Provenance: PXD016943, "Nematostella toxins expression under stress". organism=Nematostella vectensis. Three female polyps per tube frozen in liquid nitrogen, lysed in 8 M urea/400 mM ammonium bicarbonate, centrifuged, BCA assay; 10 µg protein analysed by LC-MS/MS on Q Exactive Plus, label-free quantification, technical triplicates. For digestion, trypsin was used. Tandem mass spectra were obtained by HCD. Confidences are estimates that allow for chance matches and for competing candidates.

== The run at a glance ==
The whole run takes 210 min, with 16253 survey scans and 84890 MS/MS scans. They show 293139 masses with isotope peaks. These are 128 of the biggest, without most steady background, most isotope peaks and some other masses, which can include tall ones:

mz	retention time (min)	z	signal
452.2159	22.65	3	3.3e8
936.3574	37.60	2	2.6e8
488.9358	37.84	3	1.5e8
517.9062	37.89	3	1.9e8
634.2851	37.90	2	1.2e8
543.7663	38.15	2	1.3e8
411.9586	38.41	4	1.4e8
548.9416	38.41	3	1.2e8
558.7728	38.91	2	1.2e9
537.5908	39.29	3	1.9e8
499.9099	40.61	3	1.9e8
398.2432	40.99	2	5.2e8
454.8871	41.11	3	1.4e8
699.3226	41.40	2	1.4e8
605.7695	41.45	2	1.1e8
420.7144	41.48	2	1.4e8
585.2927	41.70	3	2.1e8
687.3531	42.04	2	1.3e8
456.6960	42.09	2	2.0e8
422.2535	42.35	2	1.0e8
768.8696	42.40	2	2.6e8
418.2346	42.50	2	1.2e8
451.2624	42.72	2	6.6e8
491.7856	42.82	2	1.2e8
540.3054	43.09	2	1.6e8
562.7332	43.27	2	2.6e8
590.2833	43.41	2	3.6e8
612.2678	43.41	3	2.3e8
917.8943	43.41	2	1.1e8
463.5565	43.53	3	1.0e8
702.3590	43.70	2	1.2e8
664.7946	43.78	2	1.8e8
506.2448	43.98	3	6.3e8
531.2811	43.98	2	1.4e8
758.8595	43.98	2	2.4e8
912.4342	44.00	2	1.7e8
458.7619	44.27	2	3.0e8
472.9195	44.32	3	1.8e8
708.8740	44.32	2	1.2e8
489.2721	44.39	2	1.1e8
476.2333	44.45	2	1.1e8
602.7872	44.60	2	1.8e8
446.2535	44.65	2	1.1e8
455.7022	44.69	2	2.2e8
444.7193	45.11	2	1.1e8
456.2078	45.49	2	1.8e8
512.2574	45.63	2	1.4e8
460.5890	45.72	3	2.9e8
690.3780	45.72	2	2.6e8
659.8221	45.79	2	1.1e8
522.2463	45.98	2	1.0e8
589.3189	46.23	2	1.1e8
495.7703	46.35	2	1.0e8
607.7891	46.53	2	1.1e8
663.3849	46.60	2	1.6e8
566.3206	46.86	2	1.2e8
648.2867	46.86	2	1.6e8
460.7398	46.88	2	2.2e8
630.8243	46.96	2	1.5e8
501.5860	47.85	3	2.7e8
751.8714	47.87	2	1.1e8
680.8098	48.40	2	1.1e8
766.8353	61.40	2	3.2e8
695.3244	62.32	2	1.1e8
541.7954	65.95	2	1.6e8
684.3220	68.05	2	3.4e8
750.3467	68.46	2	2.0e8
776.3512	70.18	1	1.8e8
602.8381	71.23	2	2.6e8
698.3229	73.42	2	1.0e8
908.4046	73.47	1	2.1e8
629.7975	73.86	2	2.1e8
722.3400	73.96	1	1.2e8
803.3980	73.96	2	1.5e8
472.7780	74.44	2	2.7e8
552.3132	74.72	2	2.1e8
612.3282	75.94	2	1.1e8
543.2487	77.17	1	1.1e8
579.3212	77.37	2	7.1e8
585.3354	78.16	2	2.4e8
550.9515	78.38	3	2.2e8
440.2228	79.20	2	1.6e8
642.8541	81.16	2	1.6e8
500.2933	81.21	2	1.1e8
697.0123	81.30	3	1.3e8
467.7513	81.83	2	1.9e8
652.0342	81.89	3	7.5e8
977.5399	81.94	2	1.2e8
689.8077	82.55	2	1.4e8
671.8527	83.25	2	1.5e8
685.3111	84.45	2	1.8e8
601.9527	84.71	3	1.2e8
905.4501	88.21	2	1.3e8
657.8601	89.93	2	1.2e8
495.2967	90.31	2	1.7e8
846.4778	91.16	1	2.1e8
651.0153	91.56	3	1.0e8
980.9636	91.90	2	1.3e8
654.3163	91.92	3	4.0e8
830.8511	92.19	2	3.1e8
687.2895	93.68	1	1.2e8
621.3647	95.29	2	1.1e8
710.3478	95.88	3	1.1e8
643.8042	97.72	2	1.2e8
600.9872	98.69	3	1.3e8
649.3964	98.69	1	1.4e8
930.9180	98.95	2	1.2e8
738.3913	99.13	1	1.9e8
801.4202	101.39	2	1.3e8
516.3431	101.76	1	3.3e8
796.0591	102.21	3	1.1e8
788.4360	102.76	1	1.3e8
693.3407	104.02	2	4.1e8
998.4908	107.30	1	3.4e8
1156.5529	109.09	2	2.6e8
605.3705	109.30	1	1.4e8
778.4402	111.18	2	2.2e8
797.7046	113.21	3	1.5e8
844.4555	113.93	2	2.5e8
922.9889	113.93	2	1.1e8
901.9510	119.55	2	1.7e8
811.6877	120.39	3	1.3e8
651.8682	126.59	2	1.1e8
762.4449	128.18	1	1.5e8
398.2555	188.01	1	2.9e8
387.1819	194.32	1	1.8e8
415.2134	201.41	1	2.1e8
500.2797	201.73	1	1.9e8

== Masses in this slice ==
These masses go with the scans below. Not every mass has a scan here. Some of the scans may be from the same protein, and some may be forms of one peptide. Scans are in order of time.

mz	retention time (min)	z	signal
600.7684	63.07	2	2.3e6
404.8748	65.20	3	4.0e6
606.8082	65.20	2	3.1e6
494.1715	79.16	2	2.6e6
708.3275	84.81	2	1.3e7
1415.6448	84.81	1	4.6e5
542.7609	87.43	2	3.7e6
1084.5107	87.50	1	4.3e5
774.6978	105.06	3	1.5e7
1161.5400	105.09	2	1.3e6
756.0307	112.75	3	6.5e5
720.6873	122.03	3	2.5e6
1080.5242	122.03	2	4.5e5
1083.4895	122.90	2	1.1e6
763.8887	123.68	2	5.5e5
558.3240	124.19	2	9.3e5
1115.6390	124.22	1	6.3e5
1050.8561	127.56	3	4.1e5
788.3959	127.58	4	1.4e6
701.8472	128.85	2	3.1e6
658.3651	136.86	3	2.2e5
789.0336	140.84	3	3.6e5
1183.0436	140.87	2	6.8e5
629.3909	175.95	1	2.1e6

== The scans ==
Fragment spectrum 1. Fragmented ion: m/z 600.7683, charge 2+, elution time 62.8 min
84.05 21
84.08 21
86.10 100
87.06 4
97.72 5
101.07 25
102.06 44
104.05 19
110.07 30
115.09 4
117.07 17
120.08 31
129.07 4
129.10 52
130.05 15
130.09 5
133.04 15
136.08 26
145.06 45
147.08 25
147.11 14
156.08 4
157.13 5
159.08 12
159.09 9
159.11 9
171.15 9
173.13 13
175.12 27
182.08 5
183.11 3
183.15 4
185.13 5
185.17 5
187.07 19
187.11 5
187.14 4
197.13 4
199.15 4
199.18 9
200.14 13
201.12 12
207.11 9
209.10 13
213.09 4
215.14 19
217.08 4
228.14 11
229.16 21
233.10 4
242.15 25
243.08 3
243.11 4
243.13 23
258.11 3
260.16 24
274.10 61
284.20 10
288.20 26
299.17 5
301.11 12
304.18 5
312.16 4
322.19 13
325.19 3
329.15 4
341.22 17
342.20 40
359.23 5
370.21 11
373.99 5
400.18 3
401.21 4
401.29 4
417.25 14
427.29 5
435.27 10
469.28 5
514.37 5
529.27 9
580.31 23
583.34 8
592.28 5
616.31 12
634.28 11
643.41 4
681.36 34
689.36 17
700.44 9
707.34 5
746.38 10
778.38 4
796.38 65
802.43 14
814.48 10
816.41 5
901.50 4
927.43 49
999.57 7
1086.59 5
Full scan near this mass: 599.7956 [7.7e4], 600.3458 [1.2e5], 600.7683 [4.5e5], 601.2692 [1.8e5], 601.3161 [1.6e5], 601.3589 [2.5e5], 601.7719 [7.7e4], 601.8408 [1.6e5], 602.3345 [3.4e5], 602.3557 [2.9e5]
Peptide call: SGEMDTYELR 0.99
Source protein: Uncharacterized protein (NEMVEDRAFT_v1g243450, A7S7W7)
Labelled peaks: 86.10 immonium L/I, 796.38 y(6), 274.10 b(3), 927.43 y(7), 145.06 b(2), 102.06 immonium E, 681.36 y(5), 175.12 y(1), 288.20 y(2), 136.08 immonium Y, 580.31 y(4), 84.05 immonium E-H2O, 104.05 immonium M, 117.07 a(2), 417.25 y(3), 778.38 y(6)-H2O

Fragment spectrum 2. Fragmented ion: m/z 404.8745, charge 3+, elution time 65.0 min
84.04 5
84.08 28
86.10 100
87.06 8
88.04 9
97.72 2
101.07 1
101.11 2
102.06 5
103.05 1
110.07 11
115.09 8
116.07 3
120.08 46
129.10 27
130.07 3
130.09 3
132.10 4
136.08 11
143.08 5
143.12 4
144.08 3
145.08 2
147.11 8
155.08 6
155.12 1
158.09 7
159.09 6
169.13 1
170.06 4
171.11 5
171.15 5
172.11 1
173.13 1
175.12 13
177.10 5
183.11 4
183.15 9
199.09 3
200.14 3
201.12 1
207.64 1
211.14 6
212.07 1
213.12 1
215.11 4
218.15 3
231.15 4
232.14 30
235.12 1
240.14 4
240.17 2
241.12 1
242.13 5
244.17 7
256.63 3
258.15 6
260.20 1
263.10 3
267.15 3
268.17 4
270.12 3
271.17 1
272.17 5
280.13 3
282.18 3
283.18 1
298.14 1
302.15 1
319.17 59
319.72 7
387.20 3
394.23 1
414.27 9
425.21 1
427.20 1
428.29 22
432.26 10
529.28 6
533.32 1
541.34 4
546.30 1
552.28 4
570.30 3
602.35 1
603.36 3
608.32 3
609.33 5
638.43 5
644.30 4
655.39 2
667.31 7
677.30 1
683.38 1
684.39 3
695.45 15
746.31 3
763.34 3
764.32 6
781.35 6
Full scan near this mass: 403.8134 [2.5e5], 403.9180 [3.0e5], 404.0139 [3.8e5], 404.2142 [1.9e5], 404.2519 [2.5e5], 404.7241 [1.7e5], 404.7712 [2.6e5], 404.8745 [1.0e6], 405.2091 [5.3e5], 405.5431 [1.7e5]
Peptide call: KEFFDNLSGR 0.99
Source protein: Uncharacterized protein (NEMVEDRAFT_v1g243450, A7S7W7)
Labelled peaks: 86.10 immonium L/I, 319.17 y(3), 120.08 immonium F, 232.14 y(2), 84.08 immonium K-NH3, 175.12 y(1), 432.26 y(4), 88.04 immonium D, 87.06 immonium N, 667.31 b(5), 158.09 y(1)-NH3, 764.32 b(6)-NH3, 781.35 b(6), 529.28 y(5)-NH3, 258.15 b(2), 84.04 immonium E-H2O, 102.06 immonium E, 552.28 b(4), 215.11 y(2)-NH3, 240.14 b(2)-H2O, 644.30 y(6)-NH3, 183.11 LS-H2O internal, 387.20 b(3)-H2O, 763.34 b(6)-H2O, 263.10 FD internal, 101.11 a(1), 201.12 LS internal, 546.30 y(5), 302.15 y(3)-NH3, 241.12 b(2)-NH3, 173.13 LS-CO internal

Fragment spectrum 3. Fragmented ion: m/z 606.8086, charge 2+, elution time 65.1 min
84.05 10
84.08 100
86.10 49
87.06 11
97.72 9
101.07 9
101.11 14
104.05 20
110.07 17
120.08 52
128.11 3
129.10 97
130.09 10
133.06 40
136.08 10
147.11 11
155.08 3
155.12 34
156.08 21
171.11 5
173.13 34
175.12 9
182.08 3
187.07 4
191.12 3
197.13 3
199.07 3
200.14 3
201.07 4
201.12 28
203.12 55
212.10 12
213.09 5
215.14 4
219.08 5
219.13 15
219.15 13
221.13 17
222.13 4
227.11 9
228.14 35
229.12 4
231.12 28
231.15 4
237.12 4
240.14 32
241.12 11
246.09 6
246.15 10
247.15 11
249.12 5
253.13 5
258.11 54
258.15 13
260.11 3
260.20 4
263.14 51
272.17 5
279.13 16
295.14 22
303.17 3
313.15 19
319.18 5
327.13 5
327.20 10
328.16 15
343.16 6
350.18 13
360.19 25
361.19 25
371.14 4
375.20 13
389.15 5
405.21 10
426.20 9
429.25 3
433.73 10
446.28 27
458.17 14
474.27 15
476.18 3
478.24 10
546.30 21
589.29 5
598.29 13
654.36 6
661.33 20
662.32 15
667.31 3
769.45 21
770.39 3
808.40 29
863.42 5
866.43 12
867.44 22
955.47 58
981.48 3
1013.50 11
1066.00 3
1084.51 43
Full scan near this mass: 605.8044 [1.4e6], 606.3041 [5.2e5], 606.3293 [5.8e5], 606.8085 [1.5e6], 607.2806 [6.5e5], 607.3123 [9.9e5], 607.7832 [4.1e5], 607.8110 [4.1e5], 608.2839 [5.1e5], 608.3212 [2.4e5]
Same neutral mass as scan 2, in a different charge state and at about the same time. Recurring here: scan 2's b(2), b(5), y(1), y(3) and y(5).
Peptide call: KEFFDNLSGR 0.99
Source protein: Uncharacterized protein (NEMVEDRAFT_v1g243450, A7S7W7)
Labelled peaks: 84.08 immonium K-NH3, 955.47 y(8), 120.08 immonium F, 86.10 immonium L/I, 1084.51 y(9), 240.14 b(2)-H2O, 808.40 y(7), 546.30 y(5), 661.33 y(6), 101.11 a(1), 598.29 prec-NH3^2, 258.15 b(2), 87.06 immonium N, 241.12 b(2)-NH3, 478.24 y(8)^2, 84.05 immonium E-H2O, 405.21 b(3), 175.12 y(1), 343.16 DNL internal, 319.18 y(3), 667.31 b(5), 981.48 b(8)

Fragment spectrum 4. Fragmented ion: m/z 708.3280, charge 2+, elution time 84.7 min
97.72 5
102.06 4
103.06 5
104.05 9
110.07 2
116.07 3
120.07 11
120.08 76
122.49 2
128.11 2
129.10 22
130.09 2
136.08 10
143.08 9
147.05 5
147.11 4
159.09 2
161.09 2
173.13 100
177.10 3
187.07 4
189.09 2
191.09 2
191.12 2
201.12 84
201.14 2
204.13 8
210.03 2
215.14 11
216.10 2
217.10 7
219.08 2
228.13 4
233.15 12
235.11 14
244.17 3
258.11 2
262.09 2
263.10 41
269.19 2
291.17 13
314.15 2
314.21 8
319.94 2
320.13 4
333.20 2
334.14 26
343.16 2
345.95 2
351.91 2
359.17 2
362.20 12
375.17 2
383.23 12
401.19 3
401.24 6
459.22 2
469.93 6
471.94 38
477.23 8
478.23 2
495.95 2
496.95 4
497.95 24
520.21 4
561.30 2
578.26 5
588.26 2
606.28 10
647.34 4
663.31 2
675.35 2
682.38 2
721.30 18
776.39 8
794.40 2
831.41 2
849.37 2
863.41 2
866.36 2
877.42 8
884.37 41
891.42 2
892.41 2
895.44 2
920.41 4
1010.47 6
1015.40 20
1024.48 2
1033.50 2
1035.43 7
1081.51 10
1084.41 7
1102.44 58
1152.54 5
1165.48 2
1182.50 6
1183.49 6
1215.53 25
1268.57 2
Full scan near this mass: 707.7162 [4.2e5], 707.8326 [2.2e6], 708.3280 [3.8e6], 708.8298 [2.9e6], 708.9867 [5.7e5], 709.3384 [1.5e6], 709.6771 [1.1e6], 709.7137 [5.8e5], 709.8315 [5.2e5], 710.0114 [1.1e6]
Peptide call: SIISMYDEDASGK 0.99
Source protein: Uncharacterized protein (NEMVEDRAFT_v1g243450, A7S7W7)
Labelled peaks: 173.13 a(2), 201.12 b(2), 1102.44 y(10), 884.37 y(8), 1215.53 y(11), 129.10 y(1)-H2O, 1015.40 y(9), 721.30 y(7), 291.17 y(3), 362.20 y(4), 383.23 b(4)-H2O, 606.28 y(6), 136.08 immonium Y, 104.05 immonium M, 314.21 b(3), 204.13 y(2), 477.23 y(5), 401.24 b(4), 147.11 y(1), 102.06 immonium E, 187.07 DA internal, 219.08 SM internal, 588.26 y(6)-H2O, 191.09 SM-CO internal, 130.09 y(1)-NH3, 459.22 y(5)-H2O, 216.10 ASG internal, 866.36 y(8)-H2O

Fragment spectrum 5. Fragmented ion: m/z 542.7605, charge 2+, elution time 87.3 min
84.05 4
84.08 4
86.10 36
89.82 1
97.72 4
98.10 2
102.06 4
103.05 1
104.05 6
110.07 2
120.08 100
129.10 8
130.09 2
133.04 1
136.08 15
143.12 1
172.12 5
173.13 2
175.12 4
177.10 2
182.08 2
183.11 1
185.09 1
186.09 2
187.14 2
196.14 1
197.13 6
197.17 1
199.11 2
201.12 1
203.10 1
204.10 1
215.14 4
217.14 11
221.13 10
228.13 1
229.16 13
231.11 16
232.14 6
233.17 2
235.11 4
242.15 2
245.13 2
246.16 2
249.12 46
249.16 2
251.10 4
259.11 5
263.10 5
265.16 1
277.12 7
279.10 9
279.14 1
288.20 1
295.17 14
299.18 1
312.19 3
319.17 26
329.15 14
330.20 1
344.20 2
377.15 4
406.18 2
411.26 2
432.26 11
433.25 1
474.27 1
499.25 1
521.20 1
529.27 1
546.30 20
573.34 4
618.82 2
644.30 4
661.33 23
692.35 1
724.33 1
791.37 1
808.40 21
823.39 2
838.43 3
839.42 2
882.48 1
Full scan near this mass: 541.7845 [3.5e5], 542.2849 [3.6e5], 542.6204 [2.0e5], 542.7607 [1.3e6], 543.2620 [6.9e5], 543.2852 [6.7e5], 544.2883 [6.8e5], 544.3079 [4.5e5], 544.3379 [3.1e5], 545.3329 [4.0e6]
Compared with scan 2, the neutral mass is about 128.10 Da lighter. Shared peaks include that scan's y(1), y(2), y(3), y(4) and y(5).
Peptide call: EFFDNLSGR 0.99
Source protein: Uncharacterized protein (NEMVEDRAFT_v1g243450, A7S7W7)
Labelled peaks: 120.08 immonium F, 249.12 a(2), 86.10 immonium L/I, 319.17 y(3), 661.33 y(6), 808.40 y(7), 546.30 y(5), 432.26 y(4), 277.12 b(2), 232.14 y(2), 263.10 FD internal, 259.11 b(2)-H2O, 235.11 FD-CO internal, 84.05 immonium E-H2O, 377.15 FDN internal, 102.06 a(1), 644.30 y(6)-NH3, 175.12 y(1), 173.13 LS-CO internal, 406.18 b(3)-H2O, 201.12 LS internal, 183.11 LS-H2O internal, 521.20 b(4)-H2O, 529.27 y(5)-NH3, 228.13 NL internal, 791.37 y(7)-NH3

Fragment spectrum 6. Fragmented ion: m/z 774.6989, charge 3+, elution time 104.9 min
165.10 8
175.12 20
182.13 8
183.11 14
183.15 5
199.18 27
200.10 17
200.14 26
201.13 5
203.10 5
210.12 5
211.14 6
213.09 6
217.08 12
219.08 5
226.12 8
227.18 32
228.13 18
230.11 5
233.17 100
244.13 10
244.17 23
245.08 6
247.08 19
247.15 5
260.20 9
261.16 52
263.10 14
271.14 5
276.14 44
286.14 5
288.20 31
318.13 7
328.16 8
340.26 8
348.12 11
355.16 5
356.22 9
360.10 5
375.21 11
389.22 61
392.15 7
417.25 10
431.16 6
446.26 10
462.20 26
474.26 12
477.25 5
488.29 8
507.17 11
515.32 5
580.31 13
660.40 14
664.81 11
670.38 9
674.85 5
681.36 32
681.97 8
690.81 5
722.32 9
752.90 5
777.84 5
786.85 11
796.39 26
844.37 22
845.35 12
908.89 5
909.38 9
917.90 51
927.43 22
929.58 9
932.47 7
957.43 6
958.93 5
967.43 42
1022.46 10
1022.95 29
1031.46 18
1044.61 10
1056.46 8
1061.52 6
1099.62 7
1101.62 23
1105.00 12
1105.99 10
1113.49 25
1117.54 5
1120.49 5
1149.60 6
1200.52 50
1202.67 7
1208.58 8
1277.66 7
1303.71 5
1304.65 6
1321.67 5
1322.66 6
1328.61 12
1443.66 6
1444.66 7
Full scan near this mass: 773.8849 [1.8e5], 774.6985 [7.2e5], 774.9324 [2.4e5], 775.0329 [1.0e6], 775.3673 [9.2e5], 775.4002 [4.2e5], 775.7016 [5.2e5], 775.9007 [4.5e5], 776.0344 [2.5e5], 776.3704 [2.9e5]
Compared with scan 1, this peptide measures about 1121.55 Da heavier. The peaks in common include scan 1's y(1), y(2), y(3), y(4), y(5), y(6) and y(7).
Peptide call: IFQVFDEDKSGEMDTYELR 0.99
Source protein: Uncharacterized protein (NEMVEDRAFT_v1g243450, A7S7W7)
Labelled peaks: 233.17 a(2), 389.22 b(3), 261.16 b(2), 917.90 y(15)^2, 1200.52 y(10), 276.14 FQ internal, 967.43 y(16)^2, 681.36 y(5), 288.20 y(2), 1022.95 y(17)-NH3^2, 200.14 QV-CO internal, 796.39 y(6), 1113.49 y(9), 844.37 y(14)^2, 927.43 y(7), 175.12 y(1), 228.13 QV internal, 1031.46 y(17)^2, 263.10 FD internal, 580.31 y(4), 1105.00 y(18)^2, 217.08 DT internal, 1328.61 y(11), 664.81 y(11)^2, 507.17 FDED internal, 786.85 y(13)^2, 375.21 FQV internal, 417.25 y(3), 244.13 DK internal, 1022.46 y(17)-H2O^2, 722.32 y(12)^2, 909.38 y(15)-NH3^2, 1056.46 y(8), 488.29 b(4), 392.15 FDE internal, 1444.66 y(12) iso1, 1443.66 y(12), 245.08 DE internal, 908.89 y(15)-H2O^2, 360.10 DED internal, 247.15 VF internal, 777.84 y(13)-H2O^2, 958.93 y(16)-NH3^2
Further peaks fit a co-eluting peptide: MDTTGDGVITIADLK [z=2] - 247.08 b(2), 260.20 y(2), 348.12 b(3), 446.26 y(4), 660.40 y(6), 1101.62 y(11), 1202.67 y(12), 1303.71 y(13)

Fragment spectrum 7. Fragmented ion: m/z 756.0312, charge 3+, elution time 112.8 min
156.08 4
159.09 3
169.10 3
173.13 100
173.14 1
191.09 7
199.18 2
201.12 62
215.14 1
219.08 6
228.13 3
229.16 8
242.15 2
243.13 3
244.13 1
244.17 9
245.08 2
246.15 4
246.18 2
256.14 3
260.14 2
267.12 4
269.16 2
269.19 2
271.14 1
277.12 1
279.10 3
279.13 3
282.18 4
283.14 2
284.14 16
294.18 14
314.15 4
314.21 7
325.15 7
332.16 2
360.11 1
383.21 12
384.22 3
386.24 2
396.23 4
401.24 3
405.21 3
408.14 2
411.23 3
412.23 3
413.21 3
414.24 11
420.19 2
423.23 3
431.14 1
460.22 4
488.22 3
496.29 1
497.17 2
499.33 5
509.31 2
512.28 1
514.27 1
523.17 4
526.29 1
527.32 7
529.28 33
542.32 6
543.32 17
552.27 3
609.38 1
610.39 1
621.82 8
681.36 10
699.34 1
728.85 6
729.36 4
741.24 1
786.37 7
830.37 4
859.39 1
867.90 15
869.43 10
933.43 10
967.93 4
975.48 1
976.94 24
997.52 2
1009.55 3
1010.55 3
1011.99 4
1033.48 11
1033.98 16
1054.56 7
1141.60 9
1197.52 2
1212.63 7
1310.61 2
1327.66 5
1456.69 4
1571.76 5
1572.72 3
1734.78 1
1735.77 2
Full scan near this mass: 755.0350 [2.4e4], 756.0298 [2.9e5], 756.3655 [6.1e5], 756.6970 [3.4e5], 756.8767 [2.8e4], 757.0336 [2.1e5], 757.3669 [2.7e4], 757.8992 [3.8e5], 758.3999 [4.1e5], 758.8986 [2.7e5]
Against scan 4, this peptide measures about 850.43 Da heavier. Shared peaks include that scan's b(2), b(3) and b(4). Moved by the same mass: that scan's y(2) to 1054.56 (y(9) here), y(3) to 1141.60 (y(10) here), y(4) to 1212.63 (y(11) here), y(5) to 1327.66 (y(12) here), y(6) to 1456.69 (y(13) here).
Peptide call: SIISMYDEDASGKLGFEEFK 0.99
Source protein: Uncharacterized protein (NEMVEDRAFT_v1g243450, A7S7W7)
Labelled peaks: 173.13 a(2), 201.12 b(2), 976.94 y(17)^2, 1033.98 y(18)^2 iso1, 867.90 y(15)^2, 294.18 y(2), 1033.48 y(18)^2, 933.43 y(16)^2, 869.43 y(7), 1141.60 y(10), 786.37 y(14)^2, 314.21 b(3), 1054.56 y(9), 191.09 SM-CO internal, 1212.63 y(11), 219.08 SM internal, 728.85 y(13)^2, 1327.66 y(12), 314.15 ISM-H2O internal, 523.17 YDED internal, 967.93 y(17)-H2O^2, 1456.69 y(13), 405.21 y(3)-H2O, 552.27 y(4), 423.23 y(3), 401.24 b(4), 279.10 YD internal, 497.17 SMYD internal, 245.08 DE internal, 386.24 SGKL internal, 408.14 YDE internal, 332.16 ISM internal, 1735.77 y(15) iso1, 1734.78 y(15), 859.39 y(15)-NH3^2, 514.27 b(5)-H2O, 431.14 DEDA internal, 277.12 FE internal, 699.34 y(5), 360.11 DED internal

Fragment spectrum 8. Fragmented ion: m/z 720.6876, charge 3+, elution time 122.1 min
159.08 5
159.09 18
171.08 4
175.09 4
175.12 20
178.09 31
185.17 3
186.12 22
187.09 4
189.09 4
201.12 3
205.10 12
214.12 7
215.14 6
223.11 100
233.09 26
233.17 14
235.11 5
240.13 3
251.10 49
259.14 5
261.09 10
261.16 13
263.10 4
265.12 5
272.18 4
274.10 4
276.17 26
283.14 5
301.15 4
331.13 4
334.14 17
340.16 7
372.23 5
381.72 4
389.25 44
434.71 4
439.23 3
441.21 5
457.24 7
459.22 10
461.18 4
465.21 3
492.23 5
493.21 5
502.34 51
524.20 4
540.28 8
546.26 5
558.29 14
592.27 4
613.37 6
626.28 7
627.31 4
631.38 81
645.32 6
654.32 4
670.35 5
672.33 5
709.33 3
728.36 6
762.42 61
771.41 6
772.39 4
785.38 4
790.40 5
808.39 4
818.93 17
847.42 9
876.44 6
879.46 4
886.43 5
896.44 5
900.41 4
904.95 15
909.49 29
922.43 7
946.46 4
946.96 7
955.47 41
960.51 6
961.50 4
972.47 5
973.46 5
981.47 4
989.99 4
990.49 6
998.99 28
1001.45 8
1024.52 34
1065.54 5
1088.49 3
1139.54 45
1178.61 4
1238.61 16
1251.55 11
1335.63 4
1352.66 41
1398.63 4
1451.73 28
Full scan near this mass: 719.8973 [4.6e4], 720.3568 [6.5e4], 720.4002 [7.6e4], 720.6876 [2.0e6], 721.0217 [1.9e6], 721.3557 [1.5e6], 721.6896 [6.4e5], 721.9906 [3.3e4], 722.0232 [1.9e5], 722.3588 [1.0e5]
Peptide call: YSTGDGKVNVDDFMEILTR 0.99
Source protein: Uncharacterized protein (NEMVEDRAFT_v1g243450, A7S7W7)
Labelled peaks: 223.11 a(2), 631.38 y(5), 762.42 y(6), 502.34 y(4), 251.10 b(2), 1139.54 y(9), 389.25 y(3), 1352.66 y(11), 955.47 y(17)^2, 1024.52 y(8), 909.49 y(7), 998.99 y(18)^2, 1451.73 y(12), 276.17 y(2), 233.09 b(2)-H2O, 186.12 y(3)-H2O^2, 175.12 y(1), 334.14 b(3)-H2O, 818.93 y(14)^2, 1238.61 y(10), 904.95 y(16)^2, 1251.55 b(12), 261.09 ME internal, 214.12 VN internal, 626.28 b(12)^2, 946.96 y(17)-NH3^2, 922.43 b(9), 990.49 y(18)-NH3^2, 876.44 y(15)^2, 613.37 y(5)-H2O, 215.14 LT internal, 372.23 y(3)-NH3, 259.14 y(2)-NH3, 235.11 DF-CO internal, 896.44 y(16)-NH3^2, 159.08 TG internal, 263.10 DF internal, 808.39 b(8), 1398.63 b(13), 189.09 ST internal, 381.72 y(6)^2, 331.13 TGDG internal, 989.99 y(18)-H2O^2, 524.20 b(5), 1335.63 y(11)-NH3, 274.10 TGD internal, 946.46 y(17)-H2O^2, 171.08 ST-H2O internal, 301.15 DGK internal

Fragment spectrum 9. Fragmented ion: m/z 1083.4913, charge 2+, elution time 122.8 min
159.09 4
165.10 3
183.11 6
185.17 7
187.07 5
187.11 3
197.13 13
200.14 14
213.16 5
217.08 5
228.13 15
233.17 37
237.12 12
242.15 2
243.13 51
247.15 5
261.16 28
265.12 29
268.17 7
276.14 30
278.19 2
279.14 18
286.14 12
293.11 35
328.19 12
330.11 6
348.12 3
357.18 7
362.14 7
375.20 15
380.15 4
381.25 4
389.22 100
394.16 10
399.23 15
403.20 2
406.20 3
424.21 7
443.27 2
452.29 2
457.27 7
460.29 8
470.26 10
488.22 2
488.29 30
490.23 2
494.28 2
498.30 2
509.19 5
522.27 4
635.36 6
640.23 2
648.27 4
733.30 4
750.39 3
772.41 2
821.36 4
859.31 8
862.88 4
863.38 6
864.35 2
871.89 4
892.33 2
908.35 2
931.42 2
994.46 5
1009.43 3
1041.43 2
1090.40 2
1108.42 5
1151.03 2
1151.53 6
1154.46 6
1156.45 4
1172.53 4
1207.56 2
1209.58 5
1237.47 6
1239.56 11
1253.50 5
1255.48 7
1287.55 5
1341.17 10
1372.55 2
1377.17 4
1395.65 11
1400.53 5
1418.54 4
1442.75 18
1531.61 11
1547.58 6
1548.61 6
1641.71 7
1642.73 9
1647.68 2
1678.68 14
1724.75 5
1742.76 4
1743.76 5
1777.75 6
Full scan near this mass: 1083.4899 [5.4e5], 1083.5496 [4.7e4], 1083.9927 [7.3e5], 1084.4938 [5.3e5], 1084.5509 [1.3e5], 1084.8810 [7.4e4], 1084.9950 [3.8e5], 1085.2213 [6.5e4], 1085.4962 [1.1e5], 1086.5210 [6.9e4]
Compared with scan 6, the neutral mass is about 156.11 Da lighter. Shared peaks include that scan's b(2), b(3) and b(4). Shifted by that mass: that scan's y(4) to 424.21 (y(3) here), y(11) to 1172.53 (y(10) here), y(12) to 1287.55 (y(11) here).
Peptide call: IFQVFDEDKSGEMDTYEL 0.99
Source protein: Uncharacterized protein (NEMVEDRAFT_v1g243450, A7S7W7)
Labelled peaks: 389.22 b(3), 243.13 y(2)-H2O, 233.17 a(2), 293.11 YE internal, 488.29 b(4), 276.14 FQ internal, 265.12 TY internal, 261.16 b(2), 228.13 QV internal, 375.20 FQV internal, 200.14 QV-CO internal, 1678.68 y(14), 237.12 TY-CO internal, 1531.61 y(13), 1395.65 b(12), 394.16 TYE internal, 460.29 a(4), 1641.71 b(14), 362.14 DTY-H2O internal, 424.21 y(3), 635.36 b(5), 1777.75 y(15), 330.11 MDT-H2O internal, 863.38 b(15)-H2O^2 iso1, 509.19 DTYE internal, 1287.55 y(11), 994.46 b(8), 217.08 DT internal, 1743.76 b(15) iso1, 1724.75 b(15)-H2O, 187.07 GE internal, 1209.58 b(10), 247.15 VF internal, 522.27 FQVF internal, 862.88 b(15)-H2O^2, 380.15 DTY internal, 1742.76 b(15), 1172.53 y(10), 821.36 b(14)^2, 871.89 b(15)^2, 750.39 b(6), 406.20 y(3)-H2O, 1009.43 b(17)-NH3^2, 348.12 MDT internal, 490.23 QVFD internal

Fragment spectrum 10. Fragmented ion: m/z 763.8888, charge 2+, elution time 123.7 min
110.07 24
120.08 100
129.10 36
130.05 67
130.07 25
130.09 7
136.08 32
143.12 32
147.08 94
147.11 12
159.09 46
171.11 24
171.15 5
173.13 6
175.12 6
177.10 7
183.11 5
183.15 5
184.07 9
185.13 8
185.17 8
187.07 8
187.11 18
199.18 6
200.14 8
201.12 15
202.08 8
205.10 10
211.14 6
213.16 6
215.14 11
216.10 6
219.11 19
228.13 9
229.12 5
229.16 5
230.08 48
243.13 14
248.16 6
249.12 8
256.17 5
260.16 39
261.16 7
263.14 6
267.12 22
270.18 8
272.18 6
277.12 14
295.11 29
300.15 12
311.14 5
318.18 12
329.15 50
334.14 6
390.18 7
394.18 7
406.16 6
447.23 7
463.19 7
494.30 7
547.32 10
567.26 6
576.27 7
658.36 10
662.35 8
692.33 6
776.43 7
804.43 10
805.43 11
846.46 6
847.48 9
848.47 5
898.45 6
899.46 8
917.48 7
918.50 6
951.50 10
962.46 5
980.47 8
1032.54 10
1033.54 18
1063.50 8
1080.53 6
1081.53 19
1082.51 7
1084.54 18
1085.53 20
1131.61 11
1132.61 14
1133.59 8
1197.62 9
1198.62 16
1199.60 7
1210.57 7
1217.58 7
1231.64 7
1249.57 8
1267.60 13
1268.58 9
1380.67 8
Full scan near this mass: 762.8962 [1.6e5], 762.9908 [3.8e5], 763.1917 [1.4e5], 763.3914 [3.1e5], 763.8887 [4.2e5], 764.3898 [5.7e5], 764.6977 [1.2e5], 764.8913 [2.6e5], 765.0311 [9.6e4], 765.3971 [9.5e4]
Peptide call: LGFEEFKETWLQ 0.99
Source protein: Uncharacterized protein (NEMVEDRAFT_v1g243450, A7S7W7)
Labelled peaks: 120.08 immonium F, 147.08 y(1), 130.05 y(1)-NH3, 159.09 immonium W, 260.16 y(2), 143.12 a(2), 171.11 b(2), 1081.53 b(9), 243.13 y(2)-NH3, 1267.60 b(10), 318.18 b(3), 951.50 y(7), 804.43 y(6), 576.27 b(5), 447.23 b(4), 463.19 GFEE internal, 406.16 FEE internal, 334.14 GFE internal, 962.46 b(8)-H2O

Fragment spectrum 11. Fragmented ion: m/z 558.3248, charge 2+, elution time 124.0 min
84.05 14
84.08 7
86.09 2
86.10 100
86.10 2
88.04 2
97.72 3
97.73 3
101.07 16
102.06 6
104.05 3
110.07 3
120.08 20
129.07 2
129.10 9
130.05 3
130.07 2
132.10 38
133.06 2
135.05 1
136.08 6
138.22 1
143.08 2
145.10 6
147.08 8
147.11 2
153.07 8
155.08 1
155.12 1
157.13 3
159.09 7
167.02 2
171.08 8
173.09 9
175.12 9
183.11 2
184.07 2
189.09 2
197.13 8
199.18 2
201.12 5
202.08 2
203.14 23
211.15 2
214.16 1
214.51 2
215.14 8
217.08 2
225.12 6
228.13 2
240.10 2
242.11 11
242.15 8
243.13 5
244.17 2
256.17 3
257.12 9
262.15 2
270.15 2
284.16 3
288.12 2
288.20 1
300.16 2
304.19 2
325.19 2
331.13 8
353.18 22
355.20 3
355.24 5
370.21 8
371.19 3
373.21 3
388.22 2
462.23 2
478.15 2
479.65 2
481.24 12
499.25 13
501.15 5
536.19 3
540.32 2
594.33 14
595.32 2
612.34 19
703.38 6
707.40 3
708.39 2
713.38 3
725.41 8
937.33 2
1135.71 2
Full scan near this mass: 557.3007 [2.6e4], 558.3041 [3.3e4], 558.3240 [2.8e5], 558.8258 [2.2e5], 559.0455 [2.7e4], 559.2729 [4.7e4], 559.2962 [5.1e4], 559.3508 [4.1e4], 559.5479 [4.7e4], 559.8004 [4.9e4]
Peptide call: ELQQILSTAL 0.99
Source protein: Uncharacterized protein (NEMVEDRAFT_v1g243450, A7S7W7)
Labelled peaks: 86.10 immonium L/I, 132.10 y(1), 203.14 y(2), 353.18 b(3)-H2O, 612.34 b(5), 101.07 immonium Q, 84.05 immonium E-H2O, 594.33 b(5)-H2O, 499.25 b(4), 481.24 b(4)-H2O, 173.09 TA internal, 257.12 QQ internal, 370.21 LQQ internal, 215.14 a(2), 242.15 LQ internal, 171.08 ST-H2O internal, 102.06 a(1), 225.12 b(2)-H2O, 145.10 TA-CO internal, 355.24 QIL internal, 201.12 LS internal, 243.13 b(2), 371.19 b(3), 373.21 y(4)-H2O, 708.39 b(6)-NH3, 304.19 y(3), 183.11 LS-H2O internal, 189.09 ST internal, 214.16 LQ-CO internal, 155.08 TA-H2O internal

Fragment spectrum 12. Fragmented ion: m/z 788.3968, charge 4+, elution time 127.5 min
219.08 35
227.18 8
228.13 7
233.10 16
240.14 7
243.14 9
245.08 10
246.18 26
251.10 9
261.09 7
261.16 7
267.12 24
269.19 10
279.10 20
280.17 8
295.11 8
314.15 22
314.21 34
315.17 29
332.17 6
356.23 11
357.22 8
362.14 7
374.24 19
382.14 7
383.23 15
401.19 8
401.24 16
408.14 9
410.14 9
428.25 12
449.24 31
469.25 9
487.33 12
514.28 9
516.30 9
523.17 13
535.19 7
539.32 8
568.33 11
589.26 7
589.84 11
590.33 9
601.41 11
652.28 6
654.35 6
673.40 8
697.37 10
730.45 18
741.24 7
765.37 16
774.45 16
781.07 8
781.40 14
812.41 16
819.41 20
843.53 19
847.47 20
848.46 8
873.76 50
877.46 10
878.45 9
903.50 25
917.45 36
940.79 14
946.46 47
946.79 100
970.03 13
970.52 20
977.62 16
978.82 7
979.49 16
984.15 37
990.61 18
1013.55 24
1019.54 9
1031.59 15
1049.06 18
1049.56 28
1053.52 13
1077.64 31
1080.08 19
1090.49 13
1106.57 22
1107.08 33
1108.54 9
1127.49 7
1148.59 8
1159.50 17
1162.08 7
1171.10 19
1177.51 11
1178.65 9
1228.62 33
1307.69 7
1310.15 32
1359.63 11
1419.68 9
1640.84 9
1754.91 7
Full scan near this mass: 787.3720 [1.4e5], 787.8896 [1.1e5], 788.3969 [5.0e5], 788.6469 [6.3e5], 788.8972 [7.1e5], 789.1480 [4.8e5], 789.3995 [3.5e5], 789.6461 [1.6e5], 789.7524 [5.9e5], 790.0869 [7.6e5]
Relative to scan 7, the neutral mass is about 884.49 Da heavier. Recurring here: that scan's b(3) and b(4). Shifted by that mass, divided by the ion's charge: that scan's y(2) to 1178.65 (y(9) here), y(3) to 1307.69 (y(10) here), y(13)^2 to 1171.10 (y(20)^2 here), y(14)^2 to 1228.62 (y(21)^2 here), y(15)^2 to 1310.15 (y(22)^2 here).
Peptide call: SIISMYDEDASGKLGFEEFKETWLQVK 0.99
Source protein: Uncharacterized protein (NEMVEDRAFT_v1g243450, A7S7W7)
Labelled peaks: 946.79 y(24)^3 iso1, 873.76 y(22)^3, 946.46 y(24)^3, 984.15 y(25)^3, 917.45 y(23)^3, 219.08 SM internal, 314.21 b(3), 1107.08 y(19)^2 iso1, 1228.62 y(21)^2, 1310.15 y(22)^2, 1049.56 y(18)^2 iso1, 246.18 y(2), 903.50 y(7), 267.12 MY-CO internal, 1013.55 y(17)^2, 314.15 ISM-H2O internal, 1106.57 y(19)^2, 279.10 YD internal, 819.41 y(21)^3, 970.52 y(16)^2 iso1, 374.24 y(3), 1171.10 y(20)^2, 1049.06 y(18)^2, 774.45 y(6), 812.41 y(13)-NH3^2, 401.24 b(4), 1031.59 y(8), 383.23 b(4)-H2O, 781.40 y(20)^3 iso1, 970.03 y(16)^2, 523.17 YDED internal, 487.33 y(4), 356.23 y(3)-H2O, 589.84 y(9)^2, 877.46 y(14)^2, 245.08 DE internal, 410.14 MYD internal, 408.14 YDE internal, 514.28 b(5)-H2O, 1640.84 y(13), 1178.65 y(9), 516.30 y(8)^2, 251.10 YD-CO internal, 357.22 y(3)-NH3, 781.07 y(20)^3, 295.11 MY internal, 673.40 y(5), 227.18 II internal, 1307.69 y(10), 382.14 SMY internal, 1162.08 y(20)-H2O^2, 228.13 QV internal, 332.17 ISM internal, 654.35 y(10)^2

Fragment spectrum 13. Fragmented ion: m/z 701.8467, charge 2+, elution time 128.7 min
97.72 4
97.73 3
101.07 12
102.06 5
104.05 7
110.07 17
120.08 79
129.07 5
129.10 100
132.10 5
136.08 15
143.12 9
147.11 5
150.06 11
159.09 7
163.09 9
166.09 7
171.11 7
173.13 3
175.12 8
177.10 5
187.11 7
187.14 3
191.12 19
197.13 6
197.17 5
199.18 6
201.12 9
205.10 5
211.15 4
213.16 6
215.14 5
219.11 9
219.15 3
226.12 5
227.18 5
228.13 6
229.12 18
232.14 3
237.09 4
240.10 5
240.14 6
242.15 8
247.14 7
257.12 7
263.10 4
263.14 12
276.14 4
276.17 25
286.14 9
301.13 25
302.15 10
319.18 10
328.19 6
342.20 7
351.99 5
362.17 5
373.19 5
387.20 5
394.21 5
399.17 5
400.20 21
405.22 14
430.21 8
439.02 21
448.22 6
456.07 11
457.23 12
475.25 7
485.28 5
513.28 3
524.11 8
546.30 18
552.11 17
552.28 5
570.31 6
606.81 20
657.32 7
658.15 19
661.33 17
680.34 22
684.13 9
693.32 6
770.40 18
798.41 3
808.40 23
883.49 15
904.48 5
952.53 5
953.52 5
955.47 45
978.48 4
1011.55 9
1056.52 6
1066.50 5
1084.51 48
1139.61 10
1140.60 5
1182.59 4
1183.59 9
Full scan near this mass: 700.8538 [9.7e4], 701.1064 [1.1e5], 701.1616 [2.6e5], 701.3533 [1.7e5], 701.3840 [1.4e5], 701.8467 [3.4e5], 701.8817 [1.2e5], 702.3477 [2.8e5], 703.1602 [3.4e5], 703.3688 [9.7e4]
Against scan 3, this peptide measures about 190.08 Da heavier. Recurring here: scan 3's y(1), y(5), y(6), y(7) and y(8). Moved by the same mass: scan 3's b(2) to 448.22 (b(3) here).
Peptide call: [+43.0058]-FKEFFDNLSGR 0.85
Source protein: Uncharacterized protein (NEMVEDRAFT_v1g243450, A7S7W7)
Labelled peaks: 120.08 immonium F, 1084.51 b(8), 955.47 y(8), 808.40 y(7), 606.81 y(10)^2, 546.30 y(5), 661.33 y(6), 405.22 KEF internal, 302.15 b(2)-NH3, 319.18 b(2), 163.09 a(1), 175.12 y(1), 430.21 b(3)-H2O, 448.22 b(3), 1056.52 a(8), 693.32 prec-NH3^2, 102.06 immonium E, 387.20 KEF-H2O internal, 552.28 KEFF internal, 1066.50 b(8)-H2O, 232.14 y(2)

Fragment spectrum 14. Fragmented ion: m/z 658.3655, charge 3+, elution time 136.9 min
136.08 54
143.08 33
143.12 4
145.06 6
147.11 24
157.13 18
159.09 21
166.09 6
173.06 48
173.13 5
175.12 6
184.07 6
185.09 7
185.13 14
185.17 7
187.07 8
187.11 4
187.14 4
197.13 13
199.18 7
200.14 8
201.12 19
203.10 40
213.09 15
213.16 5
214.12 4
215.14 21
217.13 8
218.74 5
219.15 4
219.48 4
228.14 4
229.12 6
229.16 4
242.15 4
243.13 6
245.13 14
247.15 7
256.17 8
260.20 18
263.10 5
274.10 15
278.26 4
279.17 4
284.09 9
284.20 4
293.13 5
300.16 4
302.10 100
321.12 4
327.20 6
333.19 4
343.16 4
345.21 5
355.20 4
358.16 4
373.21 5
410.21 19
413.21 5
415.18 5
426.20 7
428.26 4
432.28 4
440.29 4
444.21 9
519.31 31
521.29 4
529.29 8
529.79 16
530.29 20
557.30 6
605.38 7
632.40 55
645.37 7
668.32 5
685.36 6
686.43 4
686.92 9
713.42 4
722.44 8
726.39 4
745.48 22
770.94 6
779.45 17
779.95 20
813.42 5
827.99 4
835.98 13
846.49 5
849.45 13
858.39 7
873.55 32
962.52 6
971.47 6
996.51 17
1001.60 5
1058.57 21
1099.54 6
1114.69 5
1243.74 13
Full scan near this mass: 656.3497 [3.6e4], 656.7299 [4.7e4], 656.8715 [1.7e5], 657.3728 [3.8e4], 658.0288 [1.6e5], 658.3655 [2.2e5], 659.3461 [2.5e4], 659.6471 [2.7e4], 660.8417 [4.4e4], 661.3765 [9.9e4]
Peptide call: DGEIDAKELQQILSTALK as its M+1 isotope 0.99
Source protein: Uncharacterized protein (NEMVEDRAFT_v1g243450, A7S7W7)
Labelled peaks: 302.10 b(3), 632.40 y(6), 173.06 b(2), 873.55 y(8), 519.31 y(5), 147.11 y(1), 745.48 y(7), 779.95 y(14)^2 iso1, 260.20 y(2), 779.45 y(14)^2, 274.10 a(3), 835.98 y(15)^2, 1243.74 y(11), 444.21 DAKE internal, 284.09 b(3)-H2O, 858.39 b(8), 145.06 a(2), 971.47 b(9), 1099.54 b(10), 770.94 y(14)-NH3^2, 373.21 LSTA internal, 1114.69 y(10), 415.18 b(4), 1001.60 y(9), 713.42 y(13)-NH3^2, 428.26 y(8)-H2O^2, 432.28 y(4), 300.16 GEI internal, 358.16 EID internal, 686.43 y(12)^2

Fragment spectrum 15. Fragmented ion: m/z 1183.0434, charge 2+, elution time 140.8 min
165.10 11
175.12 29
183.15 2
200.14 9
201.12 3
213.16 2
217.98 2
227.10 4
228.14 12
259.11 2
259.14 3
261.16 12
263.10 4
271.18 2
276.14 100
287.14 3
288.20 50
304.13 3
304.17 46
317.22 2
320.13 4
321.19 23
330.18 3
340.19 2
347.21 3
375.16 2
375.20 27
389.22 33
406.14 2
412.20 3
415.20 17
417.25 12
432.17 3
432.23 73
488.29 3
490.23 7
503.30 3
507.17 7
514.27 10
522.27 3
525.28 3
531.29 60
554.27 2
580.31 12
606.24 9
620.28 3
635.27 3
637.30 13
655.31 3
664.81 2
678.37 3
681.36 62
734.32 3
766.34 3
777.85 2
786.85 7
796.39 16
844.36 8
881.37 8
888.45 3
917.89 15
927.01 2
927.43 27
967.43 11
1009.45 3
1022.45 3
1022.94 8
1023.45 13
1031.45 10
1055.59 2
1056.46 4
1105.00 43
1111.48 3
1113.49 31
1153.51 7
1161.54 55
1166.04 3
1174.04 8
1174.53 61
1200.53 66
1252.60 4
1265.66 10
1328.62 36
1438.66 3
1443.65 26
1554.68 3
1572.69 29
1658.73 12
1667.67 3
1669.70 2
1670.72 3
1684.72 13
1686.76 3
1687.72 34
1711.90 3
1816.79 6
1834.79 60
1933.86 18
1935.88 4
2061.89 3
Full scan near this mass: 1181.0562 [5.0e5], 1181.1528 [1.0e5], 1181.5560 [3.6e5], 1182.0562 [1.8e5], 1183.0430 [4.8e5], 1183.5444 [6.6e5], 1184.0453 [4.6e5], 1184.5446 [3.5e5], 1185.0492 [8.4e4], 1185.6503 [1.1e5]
Relative to scan 6, the neutral mass is about 43.00 Da heavier. The peaks in common include scan 6's y(11)^2, y(12), y(13)^2, y(14)^2, y(15)^2, y(16)^2, y(17)^2 and y(18)^2. Shifted by that mass: scan 6's b(2) to 304.17, b(3) to 432.23, b(4) to 531.29.
Peptide call: [+43.0058]-IFQVFDEDKSGEMDTYELR 0.85
Source protein: Uncharacterized protein (NEMVEDRAFT_v1g243450, A7S7W7)
Labelled peaks: 276.14 FQ internal, 432.23 b(3), 1200.53 y(10), 681.36 y(5), 1174.53 prec-NH3^2, 531.29 b(4), 1834.79 y(15), 288.20 y(2), 304.17 b(2), 1105.00 y(18)^2, 1328.62 y(11), 1687.72 y(14), 1113.49 y(9), 175.12 y(1), 1572.69 y(13), 927.43 y(7), 375.20 FQV internal, 1443.65 y(12), 1933.86 y(16), 415.20 b(3)-NH3, 796.39 y(6), 917.89 y(15)^2, 1684.72 b(14), 1023.45 y(17)-NH3^2 iso1, 228.14 QV internal, 580.31 y(4), 417.25 y(3), 967.43 y(16)^2, 514.27 b(4)-NH3, 1031.45 y(17)^2, 200.14 QV-CO internal, 1022.94 y(17)-NH3^2, 1174.04 prec-H2O^2, 844.36 y(14)^2, 786.85 y(13)^2, 507.17 FDED internal, 490.23 QVFD internal, 1816.79 y(15)-H2O, 1056.46 y(8), 1252.60 b(10), 263.10 FD internal, 678.37 b(5), 503.30 a(4), 1438.66 b(12), 2061.89 y(17), 1022.45 y(17)-H2O^2, 522.27 FQVF internal, 655.31 b(11)^2, 1554.68 y(13)-H2O, 1667.67 b(14)-NH3, 777.85 y(13)-H2O^2, 1669.70 y(14)-H2O, 664.81 y(11)^2, 271.18 y(2)-NH3

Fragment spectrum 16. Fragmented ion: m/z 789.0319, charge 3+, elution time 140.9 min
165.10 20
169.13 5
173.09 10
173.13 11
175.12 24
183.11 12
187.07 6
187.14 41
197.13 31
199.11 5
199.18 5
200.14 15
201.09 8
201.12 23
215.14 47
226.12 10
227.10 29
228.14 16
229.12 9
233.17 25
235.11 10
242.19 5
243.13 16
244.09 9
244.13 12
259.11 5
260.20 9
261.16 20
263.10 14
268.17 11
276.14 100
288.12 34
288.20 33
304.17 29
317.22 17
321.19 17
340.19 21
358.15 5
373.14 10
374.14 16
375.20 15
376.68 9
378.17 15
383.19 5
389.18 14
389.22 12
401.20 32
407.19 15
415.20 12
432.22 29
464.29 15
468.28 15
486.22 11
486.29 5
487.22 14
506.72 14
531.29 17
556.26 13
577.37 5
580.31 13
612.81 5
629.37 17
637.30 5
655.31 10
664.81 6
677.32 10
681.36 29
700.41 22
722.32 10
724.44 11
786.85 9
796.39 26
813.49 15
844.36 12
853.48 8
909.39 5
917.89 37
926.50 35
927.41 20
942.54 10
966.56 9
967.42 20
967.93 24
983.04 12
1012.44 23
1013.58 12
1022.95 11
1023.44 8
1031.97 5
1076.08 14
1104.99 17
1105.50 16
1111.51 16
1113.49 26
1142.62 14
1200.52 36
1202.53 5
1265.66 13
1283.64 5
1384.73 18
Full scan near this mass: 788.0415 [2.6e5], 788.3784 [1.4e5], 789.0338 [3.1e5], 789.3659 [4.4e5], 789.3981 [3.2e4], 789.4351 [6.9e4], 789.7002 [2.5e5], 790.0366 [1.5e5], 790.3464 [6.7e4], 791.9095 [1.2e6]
The same neutral mass as scan 15, in a different charge state and at about the same time. Recurring here: scan 15's y(6), y(9), y(10), y(11)^2, y(13)^2, y(14)^2, y(15)^2 and y(18)^2.
Peptide call: [+43.0058]-IFQVFDEDKSGEMDTYELR 0.80
Source protein: Uncharacterized protein (NEMVEDRAFT_v1g243450, A7S7W7), if the peptide is right
Labelled peaks: 917.89 y(15)^2, 1200.52 y(10), 288.20 y(2), 432.22 b(3), 304.17 b(2), 681.36 y(5), 1113.49 y(9), 796.39 y(6), 175.12 y(1), 531.29 b(4), 1104.99 y(18)^2, 375.20 FQV internal, 580.31 y(4), 844.36 y(14)^2, 415.20 b(3)-NH3, 1022.95 y(17)-NH3^2, 722.32 y(12)^2, 655.31 b(11)^2, 786.85 y(13)^2, 664.81 y(11)^2, 909.39 y(15)-NH3^2

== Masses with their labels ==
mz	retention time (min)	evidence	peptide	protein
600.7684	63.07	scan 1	SGEMDTYELR	Uncharacterized protein (A7S7W7)
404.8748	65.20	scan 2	KEFFDNLSGR	Uncharacterized protein (A7S7W7)
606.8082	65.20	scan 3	KEFFDNLSGR	Uncharacterized protein (A7S7W7)
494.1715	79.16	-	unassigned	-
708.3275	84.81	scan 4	SIISMYDEDASGK	Uncharacterized protein (A7S7W7)
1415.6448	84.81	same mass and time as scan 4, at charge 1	SIISMYDEDASGK	Uncharacterized protein (A7S7W7)
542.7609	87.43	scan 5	EFFDNLSGR	Uncharacterized protein (A7S7W7)
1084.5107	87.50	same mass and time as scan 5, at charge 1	EFFDNLSGR	Uncharacterized protein (A7S7W7)
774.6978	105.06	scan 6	IFQVFDEDKSGEMDTYELR	Uncharacterized protein (A7S7W7)
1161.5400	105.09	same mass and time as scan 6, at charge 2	IFQVFDEDKSGEMDTYELR	Uncharacterized protein (A7S7W7)
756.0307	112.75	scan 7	SIISMYDEDASGKLGFEEFK	Uncharacterized protein (A7S7W7)
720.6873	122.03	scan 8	YSTGDGKVNVDDFMEILTR	Uncharacterized protein (A7S7W7)
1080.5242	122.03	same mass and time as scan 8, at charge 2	YSTGDGKVNVDDFMEILTR	Uncharacterized protein (A7S7W7)
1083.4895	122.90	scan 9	IFQVFDEDKSGEMDTYEL	Uncharacterized protein (A7S7W7)
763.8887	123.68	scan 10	LGFEEFKETWLQ	Uncharacterized protein (A7S7W7)
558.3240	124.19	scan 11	ELQQILSTAL	Uncharacterized protein (A7S7W7)
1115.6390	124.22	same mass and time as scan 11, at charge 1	ELQQILSTAL	Uncharacterized protein (A7S7W7)
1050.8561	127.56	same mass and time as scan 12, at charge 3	SIISMYDEDASGKLGFEEFKETWLQVK	Uncharacterized protein (A7S7W7)
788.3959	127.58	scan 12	SIISMYDEDASGKLGFEEFKETWLQVK	Uncharacterized protein (A7S7W7)
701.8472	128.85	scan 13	[+43.0058]-FKEFFDNLSGR	Uncharacterized protein (A7S7W7)
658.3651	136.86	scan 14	DGEIDAKELQQILSTALK as its M+1 isotope	Uncharacterized protein (A7S7W7)
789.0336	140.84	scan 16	[+43.0058]-IFQVFDEDKSGEMDTYELR (uncertain)	Uncharacterized protein (A7S7W7), if the peptide is right
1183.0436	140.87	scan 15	[+43.0058]-IFQVFDEDKSGEMDTYELR	Uncharacterized protein (A7S7W7)
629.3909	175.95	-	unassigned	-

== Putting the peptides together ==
- Scans 1, 2, 3, 4, 5, 6, 7, 8, 9, 10, 11, 12, 13, 14 and 15: 13 peptides of Uncharacterized protein (NEMVEDRAFT_v1g243450, A7S7W7). These scans cover residues 513-541, 556-582, 587-605 and 627-645 of its 678 residues. Scan 16 may belong here too.